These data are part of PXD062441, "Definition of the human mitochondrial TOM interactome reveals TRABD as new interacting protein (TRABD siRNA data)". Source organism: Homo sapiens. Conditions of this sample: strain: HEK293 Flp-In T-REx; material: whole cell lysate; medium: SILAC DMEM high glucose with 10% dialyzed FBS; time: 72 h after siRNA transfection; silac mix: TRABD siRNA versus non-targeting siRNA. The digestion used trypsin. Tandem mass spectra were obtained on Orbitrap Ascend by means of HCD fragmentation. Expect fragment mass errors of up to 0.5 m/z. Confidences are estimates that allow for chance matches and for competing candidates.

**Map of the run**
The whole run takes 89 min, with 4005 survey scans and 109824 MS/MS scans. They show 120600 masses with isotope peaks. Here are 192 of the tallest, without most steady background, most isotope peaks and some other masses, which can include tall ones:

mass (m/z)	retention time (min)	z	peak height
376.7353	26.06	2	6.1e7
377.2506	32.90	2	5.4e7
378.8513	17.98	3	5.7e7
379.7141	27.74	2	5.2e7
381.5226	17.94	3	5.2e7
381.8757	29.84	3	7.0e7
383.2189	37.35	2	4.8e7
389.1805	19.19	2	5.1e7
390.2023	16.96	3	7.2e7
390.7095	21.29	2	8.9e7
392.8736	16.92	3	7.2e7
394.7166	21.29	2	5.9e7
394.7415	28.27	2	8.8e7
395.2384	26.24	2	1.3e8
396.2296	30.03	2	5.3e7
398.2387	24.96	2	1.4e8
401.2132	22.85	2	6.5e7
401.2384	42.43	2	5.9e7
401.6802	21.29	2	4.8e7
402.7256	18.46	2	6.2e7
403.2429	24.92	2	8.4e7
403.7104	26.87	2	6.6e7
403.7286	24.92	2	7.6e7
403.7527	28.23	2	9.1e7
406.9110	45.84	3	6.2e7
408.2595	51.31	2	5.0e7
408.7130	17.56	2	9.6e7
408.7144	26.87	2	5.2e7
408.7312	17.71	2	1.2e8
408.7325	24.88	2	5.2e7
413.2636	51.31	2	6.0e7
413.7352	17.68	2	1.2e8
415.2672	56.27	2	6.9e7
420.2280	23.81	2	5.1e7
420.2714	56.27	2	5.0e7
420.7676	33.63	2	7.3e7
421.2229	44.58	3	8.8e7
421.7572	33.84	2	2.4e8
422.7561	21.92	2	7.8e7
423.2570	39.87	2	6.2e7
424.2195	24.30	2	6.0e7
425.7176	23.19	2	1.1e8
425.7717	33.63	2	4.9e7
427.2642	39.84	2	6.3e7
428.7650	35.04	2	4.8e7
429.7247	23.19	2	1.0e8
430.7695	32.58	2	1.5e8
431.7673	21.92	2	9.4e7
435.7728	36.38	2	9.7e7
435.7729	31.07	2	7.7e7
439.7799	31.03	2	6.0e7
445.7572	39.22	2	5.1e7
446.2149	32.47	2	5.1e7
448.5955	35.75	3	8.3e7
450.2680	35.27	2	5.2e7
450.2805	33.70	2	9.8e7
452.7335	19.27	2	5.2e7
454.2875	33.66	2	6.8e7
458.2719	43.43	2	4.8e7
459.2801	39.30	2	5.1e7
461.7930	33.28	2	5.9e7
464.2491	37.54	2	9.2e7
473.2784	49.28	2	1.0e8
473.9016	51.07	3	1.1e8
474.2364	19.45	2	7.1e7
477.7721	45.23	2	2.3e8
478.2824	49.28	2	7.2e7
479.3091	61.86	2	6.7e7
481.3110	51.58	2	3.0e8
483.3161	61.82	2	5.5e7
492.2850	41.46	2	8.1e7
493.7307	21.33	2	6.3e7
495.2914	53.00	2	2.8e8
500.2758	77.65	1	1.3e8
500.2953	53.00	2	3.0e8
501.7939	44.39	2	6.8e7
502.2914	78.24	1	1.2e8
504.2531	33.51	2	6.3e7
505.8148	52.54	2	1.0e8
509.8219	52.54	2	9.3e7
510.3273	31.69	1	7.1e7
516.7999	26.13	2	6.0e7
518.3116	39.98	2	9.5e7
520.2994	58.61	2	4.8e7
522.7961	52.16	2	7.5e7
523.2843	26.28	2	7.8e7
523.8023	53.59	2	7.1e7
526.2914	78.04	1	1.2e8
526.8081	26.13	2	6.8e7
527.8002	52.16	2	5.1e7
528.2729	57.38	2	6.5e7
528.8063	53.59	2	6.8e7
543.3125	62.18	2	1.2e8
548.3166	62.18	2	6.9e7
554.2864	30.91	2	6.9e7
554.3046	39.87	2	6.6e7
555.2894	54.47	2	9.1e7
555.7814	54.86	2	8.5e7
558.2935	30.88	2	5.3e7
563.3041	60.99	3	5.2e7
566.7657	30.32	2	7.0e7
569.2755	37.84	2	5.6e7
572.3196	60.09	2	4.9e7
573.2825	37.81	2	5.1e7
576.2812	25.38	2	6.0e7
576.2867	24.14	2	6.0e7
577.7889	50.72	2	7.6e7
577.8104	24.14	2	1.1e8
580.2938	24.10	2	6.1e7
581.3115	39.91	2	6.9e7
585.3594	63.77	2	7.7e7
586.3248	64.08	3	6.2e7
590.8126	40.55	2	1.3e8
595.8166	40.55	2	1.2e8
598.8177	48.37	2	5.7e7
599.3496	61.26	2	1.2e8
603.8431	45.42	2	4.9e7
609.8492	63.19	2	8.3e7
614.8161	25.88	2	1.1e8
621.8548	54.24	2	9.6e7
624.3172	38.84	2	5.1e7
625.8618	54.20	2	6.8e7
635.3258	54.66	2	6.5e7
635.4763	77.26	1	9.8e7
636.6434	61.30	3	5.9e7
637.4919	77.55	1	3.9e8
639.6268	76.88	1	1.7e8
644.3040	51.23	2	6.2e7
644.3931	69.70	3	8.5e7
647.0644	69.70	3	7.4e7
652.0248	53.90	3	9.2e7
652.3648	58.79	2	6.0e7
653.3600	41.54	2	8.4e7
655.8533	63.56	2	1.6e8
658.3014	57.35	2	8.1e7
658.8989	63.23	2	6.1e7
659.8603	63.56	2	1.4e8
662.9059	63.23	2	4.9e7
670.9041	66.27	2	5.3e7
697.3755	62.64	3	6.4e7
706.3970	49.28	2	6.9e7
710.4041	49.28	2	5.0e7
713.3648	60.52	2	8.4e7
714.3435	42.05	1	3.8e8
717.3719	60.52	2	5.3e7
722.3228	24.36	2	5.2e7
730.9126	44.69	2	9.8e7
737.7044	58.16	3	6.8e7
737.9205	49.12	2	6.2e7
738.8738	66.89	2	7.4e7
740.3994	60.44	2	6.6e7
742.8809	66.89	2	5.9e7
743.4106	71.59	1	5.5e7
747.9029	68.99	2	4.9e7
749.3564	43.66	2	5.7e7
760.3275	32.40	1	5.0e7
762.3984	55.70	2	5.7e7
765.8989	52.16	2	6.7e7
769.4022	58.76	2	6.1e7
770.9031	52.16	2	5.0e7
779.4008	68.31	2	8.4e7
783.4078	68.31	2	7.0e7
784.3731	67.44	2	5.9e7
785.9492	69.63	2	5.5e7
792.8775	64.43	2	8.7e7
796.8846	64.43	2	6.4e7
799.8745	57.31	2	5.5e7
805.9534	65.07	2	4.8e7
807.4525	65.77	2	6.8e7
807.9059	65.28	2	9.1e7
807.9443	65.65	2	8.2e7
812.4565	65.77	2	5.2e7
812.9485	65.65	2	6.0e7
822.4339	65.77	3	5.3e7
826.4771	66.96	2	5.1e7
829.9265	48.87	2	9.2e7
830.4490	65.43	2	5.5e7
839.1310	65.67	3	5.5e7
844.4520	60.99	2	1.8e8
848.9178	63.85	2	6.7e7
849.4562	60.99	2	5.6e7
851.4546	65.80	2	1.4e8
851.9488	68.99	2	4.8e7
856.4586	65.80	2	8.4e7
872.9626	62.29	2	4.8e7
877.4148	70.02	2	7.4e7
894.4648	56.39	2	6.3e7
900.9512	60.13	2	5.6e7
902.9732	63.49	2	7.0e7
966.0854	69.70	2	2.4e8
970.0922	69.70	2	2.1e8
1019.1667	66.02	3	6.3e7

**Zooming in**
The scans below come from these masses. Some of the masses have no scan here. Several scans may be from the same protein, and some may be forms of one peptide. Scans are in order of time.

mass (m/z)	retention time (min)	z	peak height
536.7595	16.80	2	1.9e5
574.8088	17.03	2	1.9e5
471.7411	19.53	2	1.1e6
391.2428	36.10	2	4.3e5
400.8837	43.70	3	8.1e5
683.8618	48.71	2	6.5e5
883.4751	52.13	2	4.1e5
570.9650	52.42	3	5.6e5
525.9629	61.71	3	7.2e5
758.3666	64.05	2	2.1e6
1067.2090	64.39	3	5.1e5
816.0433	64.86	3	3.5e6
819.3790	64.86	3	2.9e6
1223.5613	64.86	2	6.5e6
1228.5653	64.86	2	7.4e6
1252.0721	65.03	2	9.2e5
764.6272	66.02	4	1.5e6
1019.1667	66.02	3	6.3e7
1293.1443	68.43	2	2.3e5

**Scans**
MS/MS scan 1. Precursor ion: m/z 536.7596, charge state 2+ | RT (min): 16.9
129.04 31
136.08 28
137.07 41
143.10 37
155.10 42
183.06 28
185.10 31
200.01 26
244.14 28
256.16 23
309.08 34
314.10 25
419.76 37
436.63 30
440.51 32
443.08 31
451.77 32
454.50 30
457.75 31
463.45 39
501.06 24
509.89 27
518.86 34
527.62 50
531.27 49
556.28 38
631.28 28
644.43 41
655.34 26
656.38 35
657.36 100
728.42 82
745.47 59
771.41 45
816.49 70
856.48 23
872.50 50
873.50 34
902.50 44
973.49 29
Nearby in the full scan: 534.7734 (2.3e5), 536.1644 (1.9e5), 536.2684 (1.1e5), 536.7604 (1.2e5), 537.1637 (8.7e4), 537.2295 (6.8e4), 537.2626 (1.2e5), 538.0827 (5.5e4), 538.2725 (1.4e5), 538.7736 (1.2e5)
Putative IDs:
1) ESQATLEER[+10.0083]	0.99
Source protein: Protein O-GlcNAcase (OGA, O60502)
Annotated peaks: 185.10 = y1+ | 314.10 = y2+ | 443.08 = y3+ | 556.28 = y4+ | 657.36 = y5+ | 728.42 = y6+ | 856.48 = y7+ | 200.01 = b2-NH3+ | 527.62 = precursor-H2O++

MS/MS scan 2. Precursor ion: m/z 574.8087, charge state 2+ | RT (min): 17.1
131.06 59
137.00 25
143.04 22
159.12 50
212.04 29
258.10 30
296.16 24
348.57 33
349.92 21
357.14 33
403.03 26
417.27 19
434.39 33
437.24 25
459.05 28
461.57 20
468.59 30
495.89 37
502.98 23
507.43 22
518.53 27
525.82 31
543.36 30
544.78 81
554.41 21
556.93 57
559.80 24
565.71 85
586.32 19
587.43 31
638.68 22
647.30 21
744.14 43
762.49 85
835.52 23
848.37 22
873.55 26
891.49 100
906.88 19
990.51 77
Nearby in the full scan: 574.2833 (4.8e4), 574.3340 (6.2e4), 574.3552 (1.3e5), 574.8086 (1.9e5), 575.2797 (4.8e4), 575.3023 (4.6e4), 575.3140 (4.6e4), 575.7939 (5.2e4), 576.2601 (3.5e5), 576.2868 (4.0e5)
Putative IDs:
1) SAVEDEGLK[+8.0142]GK[+8.0142]	0.99
Source protein: Heat shock 70 kDa protein 1A (HSPA1A, P0DMV8)
Annotated peaks: 212.04 = y2+ | 348.57 = y3+ | 461.57 = y4+ | 518.53 = y5+ | 647.30 = y6+ | 762.49 = y7+ | 891.49 = y8+ | 990.51 = y9+ | 495.89 = y9++ | 159.12 = b2+ | 258.10 = b3+ | 137.00 = y1-H2O+ | 873.55 = y8-H2O+ | 131.06 = a2+ | 565.71 = precursor-H2O++

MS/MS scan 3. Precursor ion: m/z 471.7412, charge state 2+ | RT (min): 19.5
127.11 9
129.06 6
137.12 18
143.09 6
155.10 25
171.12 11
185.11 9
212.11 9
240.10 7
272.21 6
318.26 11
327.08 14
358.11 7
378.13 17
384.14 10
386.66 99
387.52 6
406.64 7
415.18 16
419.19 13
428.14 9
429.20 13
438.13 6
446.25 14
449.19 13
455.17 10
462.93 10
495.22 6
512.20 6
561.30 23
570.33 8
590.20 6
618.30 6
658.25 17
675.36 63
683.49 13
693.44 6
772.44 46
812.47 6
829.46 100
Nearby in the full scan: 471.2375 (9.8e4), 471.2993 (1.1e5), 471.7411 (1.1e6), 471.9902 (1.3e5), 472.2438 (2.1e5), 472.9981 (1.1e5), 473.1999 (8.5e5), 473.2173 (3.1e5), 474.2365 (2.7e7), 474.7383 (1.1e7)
Putative IDs:
1) LGPNDQYK[+8.0142]	0.99
Source protein: Cytochrome c oxidase subunit NDUFA4 (NDUFA4, O00483)
Annotated peaks: 155.10 = y1+ | 318.26 = y2+ | 446.25 = y3+ | 561.30 = y4+ | 675.36 = y5+ | 772.44 = y6+ | 386.66 = y6++ | 829.46 = y7+ | 415.18 = y7++ | 171.12 = b2+ | 137.12 = y1-H2O+ | 429.20 = y3-NH3+ | 272.21 = y4-H2O++ | 658.25 = y5-NH3+ | 812.47 = y7-NH3+ | 143.09 = a2+ | 240.10 = a3+ | 462.93 = precursor-H2O++

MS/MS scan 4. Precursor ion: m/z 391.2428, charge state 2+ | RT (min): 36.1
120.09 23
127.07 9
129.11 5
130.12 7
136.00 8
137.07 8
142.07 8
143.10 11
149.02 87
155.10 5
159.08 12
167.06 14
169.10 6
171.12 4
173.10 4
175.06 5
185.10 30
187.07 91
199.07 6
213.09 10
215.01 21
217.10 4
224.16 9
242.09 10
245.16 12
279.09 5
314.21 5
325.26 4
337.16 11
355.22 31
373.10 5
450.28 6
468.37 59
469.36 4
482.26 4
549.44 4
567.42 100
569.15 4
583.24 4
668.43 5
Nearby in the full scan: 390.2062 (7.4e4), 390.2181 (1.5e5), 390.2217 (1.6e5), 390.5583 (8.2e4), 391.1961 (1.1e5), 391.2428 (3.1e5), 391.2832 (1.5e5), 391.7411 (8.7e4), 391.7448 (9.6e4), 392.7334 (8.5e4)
Putative IDs:
1) DVVILGR[+10.0083]	0.99
Source protein: Protein O-GlcNAcase (OGA, O60502)
Annotated peaks: 185.10 = y1+ | 242.09 = y2+ | 355.22 = y3+ | 468.37 = y4+ | 567.42 = y5+ | 215.01 = b2+ | 314.21 = b3+ | 167.06 = y1-H2O+ | 224.16 = y2-H2O+ | 337.16 = y3-H2O+ | 450.28 = y4-H2O+ | 187.07 = a2+ | 469.36 = y4+ isotope

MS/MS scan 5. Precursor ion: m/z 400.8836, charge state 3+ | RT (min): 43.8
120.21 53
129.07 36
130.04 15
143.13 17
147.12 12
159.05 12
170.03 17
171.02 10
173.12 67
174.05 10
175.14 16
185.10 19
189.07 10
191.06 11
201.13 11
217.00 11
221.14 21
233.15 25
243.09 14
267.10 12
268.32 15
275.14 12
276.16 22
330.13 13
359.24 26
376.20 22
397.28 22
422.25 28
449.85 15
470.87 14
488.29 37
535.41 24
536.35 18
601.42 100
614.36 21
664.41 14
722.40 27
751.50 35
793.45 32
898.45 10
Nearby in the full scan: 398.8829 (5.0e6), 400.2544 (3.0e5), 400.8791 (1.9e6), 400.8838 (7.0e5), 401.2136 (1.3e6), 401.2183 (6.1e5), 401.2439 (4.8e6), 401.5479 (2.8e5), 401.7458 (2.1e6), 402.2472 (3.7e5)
Putative IDs:
1) LFFAGEHTIR[+10.0083]	0.99
Source protein: Lysine-specific histone demethylase 1A (KDM1A, O60341)
Annotated peaks: 185.10 = y1+ | 722.40 = y6+ | 793.45 = y7+ | 397.28 = y7++ | 470.87 = y8++ | 535.41 = y9-H2O++ | 243.09 = b2-H2O+ | 233.15 = a2+ | 536.35 = y4+ or b5+ | 120.21 = imm F

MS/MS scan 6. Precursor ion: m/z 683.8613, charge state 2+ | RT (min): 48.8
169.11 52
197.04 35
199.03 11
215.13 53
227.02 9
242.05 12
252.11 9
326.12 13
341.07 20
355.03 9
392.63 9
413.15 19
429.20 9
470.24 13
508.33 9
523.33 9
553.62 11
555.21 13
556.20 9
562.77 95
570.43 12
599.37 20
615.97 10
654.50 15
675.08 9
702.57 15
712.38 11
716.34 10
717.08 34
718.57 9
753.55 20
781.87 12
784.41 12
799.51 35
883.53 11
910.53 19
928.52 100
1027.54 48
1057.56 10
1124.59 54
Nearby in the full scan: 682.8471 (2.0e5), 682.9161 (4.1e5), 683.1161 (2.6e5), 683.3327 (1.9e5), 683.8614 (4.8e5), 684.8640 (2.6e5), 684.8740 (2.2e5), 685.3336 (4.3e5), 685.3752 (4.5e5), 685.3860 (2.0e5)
Putative IDs:
1) EIPVESIEEVSK[+8.0142]	0.99
Source protein: Protein O-GlcNAcase (OGA, O60502)
Annotated peaks: 242.05 = y2+ | 341.07 = y3+ | 470.24 = y4+ | 599.37 = y5+ | 712.38 = y6+ | 799.51 = y7+ | 928.52 = y8+ | 1027.54 = y9+ | 1124.59 = y10+ | 562.77 = y10++ | 910.53 = y8-H2O+ | 215.13 = a2+ | 675.08 = precursor-H2O++

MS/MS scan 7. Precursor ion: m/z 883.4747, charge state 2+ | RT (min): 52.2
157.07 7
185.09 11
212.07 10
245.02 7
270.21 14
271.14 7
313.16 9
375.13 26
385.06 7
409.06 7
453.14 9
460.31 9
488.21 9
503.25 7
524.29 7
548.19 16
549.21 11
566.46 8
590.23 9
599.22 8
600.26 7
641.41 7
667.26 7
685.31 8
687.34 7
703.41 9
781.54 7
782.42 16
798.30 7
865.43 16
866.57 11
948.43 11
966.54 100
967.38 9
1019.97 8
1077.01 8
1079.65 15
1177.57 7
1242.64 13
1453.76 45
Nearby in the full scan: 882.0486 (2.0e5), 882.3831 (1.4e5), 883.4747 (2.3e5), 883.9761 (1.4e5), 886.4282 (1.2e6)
Putative IDs:
1) IAQPNYIPTQQDVLR[+10.0083]	0.90
Source protein: Guanine nucleotide-binding protein G(i) subunit alpha-1 (GNAI1, P63096)
Annotated peaks: 966.54 = y8+ | 1079.65 = y9+ | 1242.64 = y10+ | 1453.76 = y12+ | 313.16 = b3+ | 524.29 = b5+ | 687.34 = b6+ | 948.43 = y8-H2O+ | 782.42 = b7-H2O+ | 157.07 = a2+ | 185.09 = y1+ or b2+ | 967.38 = y8+ isotope

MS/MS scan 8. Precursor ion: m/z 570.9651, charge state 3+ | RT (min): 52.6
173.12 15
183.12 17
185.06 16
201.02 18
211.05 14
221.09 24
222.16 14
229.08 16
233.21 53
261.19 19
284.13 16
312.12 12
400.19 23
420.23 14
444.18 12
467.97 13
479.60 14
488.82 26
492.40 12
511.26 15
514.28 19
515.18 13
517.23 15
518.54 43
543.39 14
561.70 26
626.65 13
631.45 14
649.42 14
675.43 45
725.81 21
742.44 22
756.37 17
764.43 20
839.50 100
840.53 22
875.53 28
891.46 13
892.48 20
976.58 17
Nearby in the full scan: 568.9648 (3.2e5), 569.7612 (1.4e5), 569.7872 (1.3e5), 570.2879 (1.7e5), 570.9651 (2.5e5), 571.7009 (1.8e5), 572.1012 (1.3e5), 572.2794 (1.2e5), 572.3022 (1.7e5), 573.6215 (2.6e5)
Putative IDs:
1) FLTPIYHPNIDSAGR[+10.0083]	0.99
Source protein: Ubiquitin-conjugating enzyme E2 T (UBE2T, Q9NPD8)
Annotated peaks: 185.06 = y1+ | 400.19 = y4+ | 742.44 = y7+ | 839.50 = y8+ | 420.23 = y8++ | 976.58 = y9+ | 488.82 = y9++ | 675.43 = y12++ | 725.81 = y13++ | 261.19 = b2+ | 233.21 = a2+ | 840.53 = y8+ isotope

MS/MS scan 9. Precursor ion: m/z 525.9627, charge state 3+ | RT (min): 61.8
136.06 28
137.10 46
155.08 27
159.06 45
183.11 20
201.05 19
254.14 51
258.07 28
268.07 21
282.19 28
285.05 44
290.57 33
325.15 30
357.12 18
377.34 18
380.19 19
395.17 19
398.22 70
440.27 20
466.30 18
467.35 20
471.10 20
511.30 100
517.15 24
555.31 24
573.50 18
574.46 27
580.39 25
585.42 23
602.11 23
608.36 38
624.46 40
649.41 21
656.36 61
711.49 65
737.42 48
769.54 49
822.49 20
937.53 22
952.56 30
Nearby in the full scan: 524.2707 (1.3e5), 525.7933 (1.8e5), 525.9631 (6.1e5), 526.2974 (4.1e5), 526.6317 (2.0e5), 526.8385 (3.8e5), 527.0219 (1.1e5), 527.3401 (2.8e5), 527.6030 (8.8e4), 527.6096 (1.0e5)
Putative IDs:
1) LFHPLEQSIWAVK[+8.0142]	0.99
Source protein: Oxysterol-binding protein-related protein 8 (OSBPL8, Q9BZF1)
Annotated peaks: 155.08 = y1+ | 254.14 = y2+ | 325.15 = y3+ | 511.30 = y4+ | 624.46 = y5+ | 398.22 = b3+ | 608.36 = b5+ | 737.42 = b6+ | 952.56 = b8+ | 137.10 = y1-H2O+ | 822.49 = y7-NH3+ | 649.41 = y11-H2O++ | 380.19 = b3-H2O+ | 580.39 = a5+ | 711.49 = y6+ or b12++ | 159.06 = imm W

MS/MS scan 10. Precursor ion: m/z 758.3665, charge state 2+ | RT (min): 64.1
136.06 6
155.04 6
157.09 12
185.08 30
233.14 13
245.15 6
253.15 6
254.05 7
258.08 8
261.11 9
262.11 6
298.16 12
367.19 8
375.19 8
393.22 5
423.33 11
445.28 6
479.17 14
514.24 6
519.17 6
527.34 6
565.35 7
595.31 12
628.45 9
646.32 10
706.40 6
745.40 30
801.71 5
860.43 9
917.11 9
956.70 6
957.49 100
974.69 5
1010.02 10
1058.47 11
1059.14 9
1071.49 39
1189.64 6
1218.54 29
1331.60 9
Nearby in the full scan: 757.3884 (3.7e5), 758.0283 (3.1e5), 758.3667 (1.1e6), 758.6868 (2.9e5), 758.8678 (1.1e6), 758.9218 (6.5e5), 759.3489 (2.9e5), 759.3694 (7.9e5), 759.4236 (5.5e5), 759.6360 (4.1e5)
Putative IDs:
1) LALFNPDVC[+57.0215]WDR[+10.0083]	0.99
Source protein: Cytochrome c oxidase subunit NDUFA4 (NDUFA4, O00483)
Annotated peaks: 646.32 = y4+ | 745.40 = y5+ | 860.43 = y6+ | 957.49 = y7+ | 479.17 = y7++ | 1071.49 = y8+ | 1218.54 = y9+ | 298.16 = b3+ | 445.28 = b4+ | 527.34 = y8-H2O++ | 157.09 = a2+ | 628.45 = a6+ | 185.08 = y1+ or b2+ | 1331.60 = y10+ or b11+

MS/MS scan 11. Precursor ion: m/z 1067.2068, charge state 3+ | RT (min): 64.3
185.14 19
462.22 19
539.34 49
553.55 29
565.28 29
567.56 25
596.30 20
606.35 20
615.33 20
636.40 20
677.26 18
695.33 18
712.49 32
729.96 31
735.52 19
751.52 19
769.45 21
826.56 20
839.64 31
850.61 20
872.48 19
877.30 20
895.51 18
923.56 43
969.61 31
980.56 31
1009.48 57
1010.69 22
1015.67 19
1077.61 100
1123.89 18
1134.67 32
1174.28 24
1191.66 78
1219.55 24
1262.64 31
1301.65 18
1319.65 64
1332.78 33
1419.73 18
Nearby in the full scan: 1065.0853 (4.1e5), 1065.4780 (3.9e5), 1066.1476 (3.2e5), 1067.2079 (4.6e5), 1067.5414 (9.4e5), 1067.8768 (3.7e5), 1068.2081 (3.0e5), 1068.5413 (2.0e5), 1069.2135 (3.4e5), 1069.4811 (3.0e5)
Putative IDs:
1) K[+8.0142]ELEQVC[+57.0215]NPIISGLYQGAGGPGPGGFGAQGPK[+8.0142]	0.99
Source protein: Heat shock 70 kDa protein 1A (HSPA1A, P0DMV8)
Annotated peaks: 565.28 = y6+ | 712.49 = y7+ | 769.45 = y8+ | 826.56 = y9+ | 923.56 = y10+ | 462.22 = y10++ | 980.56 = y11+ | 1077.61 = y12+ | 539.34 = y12++ | 1134.67 = y13+ | 1191.66 = y14+ | 596.30 = y14++ | 1262.64 = y15+ | 1319.65 = y16+ | 636.40 = b5+ | 735.52 = b6+ | 895.51 = b7+ | 1009.48 = b8+ | 1219.55 = b10+ | 1332.78 = b11+ | 1419.73 = b12+ | 877.30 = b15++ | 969.61 = b17++ | 695.33 = y7-NH3+ | 751.52 = y8-H2O+

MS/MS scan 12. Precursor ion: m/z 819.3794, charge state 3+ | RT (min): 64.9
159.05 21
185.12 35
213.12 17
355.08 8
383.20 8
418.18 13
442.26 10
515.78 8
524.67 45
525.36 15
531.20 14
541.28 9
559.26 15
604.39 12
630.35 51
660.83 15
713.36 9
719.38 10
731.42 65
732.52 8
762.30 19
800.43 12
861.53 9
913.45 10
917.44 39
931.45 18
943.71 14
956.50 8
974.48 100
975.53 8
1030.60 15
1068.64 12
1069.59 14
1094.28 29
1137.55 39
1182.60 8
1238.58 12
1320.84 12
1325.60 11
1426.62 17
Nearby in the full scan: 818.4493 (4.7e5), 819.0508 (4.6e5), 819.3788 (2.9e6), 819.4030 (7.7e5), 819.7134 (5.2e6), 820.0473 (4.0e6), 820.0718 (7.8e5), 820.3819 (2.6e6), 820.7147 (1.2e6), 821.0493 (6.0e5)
Putative IDs:
1) LVTSPC[+57.0215]C[+57.0215]IVTSTYGWTANMER[+10.0083]	0.99
Source protein: Heat shock protein HSP 90-alpha (HSP90AA1, P07900)
Annotated peaks: 185.12 = y1+ | 559.26 = y4+ | 630.35 = y5+ | 731.42 = y6+ | 917.44 = y7+ | 974.48 = y8+ | 1137.55 = y9+ | 1238.58 = y10+ | 1325.60 = y11+ | 1426.62 = y12+ | 213.12 = b2+ | 931.45 = b8+ | 1030.60 = b9+ | 515.78 = b9++ | 541.28 = y4-H2O+ | 713.36 = y6-H2O+ | 956.50 = y8-H2O+ | 383.20 = b4-H2O+ | 800.43 = b7-H2O+ | 913.45 = b8-H2O+ | 159.05 = imm W | 732.52 = y6+ isotope | 975.53 = y8+ isotope

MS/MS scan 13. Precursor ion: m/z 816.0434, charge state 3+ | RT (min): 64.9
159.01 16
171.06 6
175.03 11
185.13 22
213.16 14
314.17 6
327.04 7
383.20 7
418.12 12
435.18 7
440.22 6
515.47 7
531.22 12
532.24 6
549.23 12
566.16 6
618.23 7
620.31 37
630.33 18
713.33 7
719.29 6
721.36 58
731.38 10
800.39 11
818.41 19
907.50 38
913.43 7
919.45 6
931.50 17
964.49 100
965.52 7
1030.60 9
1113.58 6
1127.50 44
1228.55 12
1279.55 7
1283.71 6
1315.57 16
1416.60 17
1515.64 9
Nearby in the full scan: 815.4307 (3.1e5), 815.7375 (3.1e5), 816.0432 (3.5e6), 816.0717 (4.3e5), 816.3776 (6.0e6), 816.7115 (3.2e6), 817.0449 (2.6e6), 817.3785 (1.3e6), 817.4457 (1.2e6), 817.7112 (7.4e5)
Against scan 12, the neutral mass is about 10.01 Da lighter. Shared peaks include scan 12's b2+, b8+ and b9+. Moved by the same mass: that scan's y1+ to 175.03, y4+ to 549.23, y5+ to 620.31, y6+ to 721.36, y7+ to 907.50.
Putative IDs:
1) LVTSPC[+57.0215]C[+57.0215]IVTSTYGWTANMER	0.99
Source protein: Heat shock protein HSP 90-alpha (HSP90AA1, P07900)
Annotated peaks: 175.03 = y1+ | 435.18 = y3+ | 549.23 = y4+ | 620.31 = y5+ | 721.36 = y6+ | 907.50 = y7+ | 964.49 = y8+ | 1127.50 = y9+ | 1228.55 = y10+ | 1315.57 = y11+ | 1416.60 = y12+ | 1515.64 = y13+ | 213.16 = b2+ | 314.17 = b3+ | 818.41 = b7+ | 931.50 = b8+ | 1030.60 = b9+ | 566.16 = b10++ | 418.12 = y3-NH3+ | 531.22 = y4-H2O+ | 383.20 = b4-H2O+ | 800.39 = b7-H2O+ | 913.43 = b8-H2O+ | 1113.58 = b10-H2O+ | 185.13 = a2+ | 630.33 = a6+ | 159.01 = imm W | 965.52 = y8+ isotope

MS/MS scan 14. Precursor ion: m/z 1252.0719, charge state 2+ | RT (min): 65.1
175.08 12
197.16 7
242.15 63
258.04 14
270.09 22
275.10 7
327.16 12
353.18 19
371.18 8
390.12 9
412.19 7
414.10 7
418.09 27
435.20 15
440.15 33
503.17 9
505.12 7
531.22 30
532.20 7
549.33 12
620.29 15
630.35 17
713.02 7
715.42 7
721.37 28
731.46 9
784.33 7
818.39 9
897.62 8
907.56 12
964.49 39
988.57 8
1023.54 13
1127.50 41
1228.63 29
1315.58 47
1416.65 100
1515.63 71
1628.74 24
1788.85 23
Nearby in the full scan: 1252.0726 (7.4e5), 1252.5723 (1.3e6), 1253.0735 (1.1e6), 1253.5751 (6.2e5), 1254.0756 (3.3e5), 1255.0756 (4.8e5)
Relative to scan 13, the neutral mass is about 57.02 Da heavier. Recurring here: that scan's y6+, y7+, y8+, y9+, y10+, y11+, y12+ and y13+. Shifted by that mass: scan 13's b2+ to 270.09, b3+ to 371.18, b8+ to 988.57.
Putative IDs:
1) [+57.0215]-LVTSPC[+57.0215]C[+57.0215]IVTSTYGWTANMER	0.50
Source protein: Heat shock protein HSP 90-alpha (HSP90AA1, P07900), if the peptide is right
Annotated peaks: 175.08 = y1+ | 435.20 = y3+ | 549.33 = y4+ | 620.29 = y5+ | 721.37 = y6+ | 907.56 = y7+ | 964.49 = y8+ | 1127.50 = y9+ | 1228.63 = y10+ | 1315.58 = y11+ | 1416.65 = y12+ | 1515.63 = y13+ | 1628.74 = y14+ | 1788.85 = y15+ | 1023.54 = y17++ | 270.09 = b2+ | 371.18 = b3+ | 715.42 = b6+ | 988.57 = b8+ | 418.09 = y3-NH3+ | 531.22 = y4-H2O+ | 353.18 = b3-H2O+ | 440.15 = b4-H2O+ | 242.15 = a2+

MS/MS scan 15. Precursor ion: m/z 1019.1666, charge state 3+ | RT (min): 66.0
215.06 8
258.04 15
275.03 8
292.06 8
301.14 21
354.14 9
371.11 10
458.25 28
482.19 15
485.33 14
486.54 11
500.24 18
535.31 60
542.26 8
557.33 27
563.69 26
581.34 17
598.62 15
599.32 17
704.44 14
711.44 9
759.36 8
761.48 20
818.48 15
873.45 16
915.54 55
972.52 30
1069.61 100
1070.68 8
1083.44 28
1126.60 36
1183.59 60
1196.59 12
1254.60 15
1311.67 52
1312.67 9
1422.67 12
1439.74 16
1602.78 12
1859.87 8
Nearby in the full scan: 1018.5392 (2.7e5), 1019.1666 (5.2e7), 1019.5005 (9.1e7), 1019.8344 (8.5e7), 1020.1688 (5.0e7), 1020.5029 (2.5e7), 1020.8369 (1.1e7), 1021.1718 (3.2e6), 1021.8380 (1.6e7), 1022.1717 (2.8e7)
Putative IDs:
1) ELEQVC[+57.0215]NPIISGLYQGAGGPGPGGFGAQGPK	0.98
Source protein: Heat shock 70 kDa protein 1A (HSPA1A, P0DMV8)
Annotated peaks: 301.14 = y3+ | 557.33 = y6+ | 704.44 = y7+ | 761.48 = y8+ | 818.48 = y9+ | 915.54 = y10+ | 458.25 = y10++ | 972.52 = y11+ | 1069.61 = y12+ | 535.31 = y12++ | 1126.60 = y13+ | 563.69 = y13++ | 1183.59 = y14+ | 1254.60 = y15+ | 1311.67 = y16+ | 1439.74 = y17+ | 1602.78 = y18+ | 1859.87 = y21+ | 599.32 = b5+ | 759.36 = b6+ | 873.45 = b7+ | 1083.44 = b9+ | 542.26 = b9++ | 1196.59 = b10+ | 1422.67 = y17-NH3+ | 354.14 = b3-H2O+ | 581.34 = b5-H2O+ | 215.06 = y4++ or a2+ | 482.19 = b4-H2O+ or y5-H2O+ | 500.24 = b4+ or y5+ | 1070.68 = y12+ isotope | 1312.67 = y16+ isotope

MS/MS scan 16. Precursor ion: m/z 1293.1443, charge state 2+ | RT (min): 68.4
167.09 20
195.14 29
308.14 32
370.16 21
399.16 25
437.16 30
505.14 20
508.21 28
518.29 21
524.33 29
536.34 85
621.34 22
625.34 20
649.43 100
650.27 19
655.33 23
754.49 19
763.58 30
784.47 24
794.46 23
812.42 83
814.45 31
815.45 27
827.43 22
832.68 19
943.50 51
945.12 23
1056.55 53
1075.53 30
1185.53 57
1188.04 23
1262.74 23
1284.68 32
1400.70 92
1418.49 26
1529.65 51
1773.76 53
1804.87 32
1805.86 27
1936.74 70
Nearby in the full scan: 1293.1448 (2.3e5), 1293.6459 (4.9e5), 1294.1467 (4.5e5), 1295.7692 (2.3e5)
Putative IDs:
1) HGLEVIYMIEPIDEYC[+57.0215]VQQLK[+8.0142]	0.99
Source protein: Heat shock protein HSP 90-alpha (HSP90AA1, P07900)
Annotated peaks: 524.33 = y4+ | 1075.53 = y8+ | 1400.70 = y11+ | 1529.65 = y12+ | 1773.76 = y14+ | 1936.74 = y15+ | 195.14 = b2+ | 308.14 = b3+ | 437.16 = b4+ | 536.34 = b5+ | 649.43 = b6+ | 812.42 = b7+ | 943.50 = b8+ | 1056.55 = b9+ | 1185.53 = b10+ | 518.29 = b5-H2O+ | 794.46 = b7-H2O+ | 167.09 = a2+ | 508.21 = a5+ | 621.34 = a6+ | 784.47 = a7+ | 650.27 = b6+ isotope

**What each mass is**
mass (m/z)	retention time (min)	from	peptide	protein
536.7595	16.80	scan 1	ESQATLEER[+10.0083]	OGA
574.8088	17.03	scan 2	SAVEDEGLK[+8.0142]GK[+8.0142]	HSPA1A
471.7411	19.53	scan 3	LGPNDQYK[+8.0142]	NDUFA4
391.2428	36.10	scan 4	DVVILGR[+10.0083]	OGA
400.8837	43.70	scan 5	LFFAGEHTIR[+10.0083]	KDM1A
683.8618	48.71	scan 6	EIPVESIEEVSK[+8.0142]	OGA
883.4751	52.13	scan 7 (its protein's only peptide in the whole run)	IAQPNYIPTQQDVLR[+10.0083]	GNAI1 (rests on one peptide)
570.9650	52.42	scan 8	FLTPIYHPNIDSAGR[+10.0083]	UBE2T
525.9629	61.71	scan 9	LFHPLEQSIWAVK[+8.0142]	OSBPL8
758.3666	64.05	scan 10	LALFNPDVC[+57.0215]WDR[+10.0083]	NDUFA4
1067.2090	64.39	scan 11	K[+8.0142]ELEQVC[+57.0215]NPIISGLYQGAGGPGPGGFGAQGPK[+8.0142]	HSPA1A
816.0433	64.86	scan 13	LVTSPC[+57.0215]C[+57.0215]IVTSTYGWTANMER	HSP90AA1
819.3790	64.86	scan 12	LVTSPC[+57.0215]C[+57.0215]IVTSTYGWTANMER[+10.0083]	HSP90AA1
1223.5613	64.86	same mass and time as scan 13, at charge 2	LVTSPC[+57.0215]C[+57.0215]IVTSTYGWTANMER	HSP90AA1
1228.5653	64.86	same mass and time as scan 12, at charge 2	LVTSPC[+57.0215]C[+57.0215]IVTSTYGWTANMER[+10.0083]	HSP90AA1
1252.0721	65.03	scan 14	[+57.0215]-LVTSPC[+57.0215]C[+57.0215]IVTSTYGWTANMER (uncertain)	HSP90AA1, if the peptide is right
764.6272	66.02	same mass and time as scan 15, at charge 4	ELEQVC[+57.0215]NPIISGLYQGAGGPGPGGFGAQGPK	HSPA1A
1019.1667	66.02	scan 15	ELEQVC[+57.0215]NPIISGLYQGAGGPGPGGFGAQGPK	HSPA1A
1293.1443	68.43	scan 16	HGLEVIYMIEPIDEYC[+57.0215]VQQLK[+8.0142]	HSP90AA1

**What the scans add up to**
- Scans 1, 4 and 6: 3 peptides of Protein O-GlcNAcase (OGA, O60502). These scans cover residues 5-13, 258-269 and 908-914 of its 916 residues.
- Scans 2, 11 and 15: 3 peptides of Heat shock 70 kDa protein 1A (HSPA1A, P0DMV8). These scans cover residues 551-561 and 597-628 of its 641 residues.
- Scans 3 and 10: 2 peptides of Cytochrome c oxidase subunit NDUFA4 (NDUFA4, O00483). These scans cover residues 36-47 and 56-63 of its 81 residues.
- Scans 12, 13 and 16: 2 peptides of Heat shock protein HSP 90-alpha (HSP90AA1, P07900). These scans cover residues 514-534 and 592-612 of its 732 residues. Scan 14 may belong here too.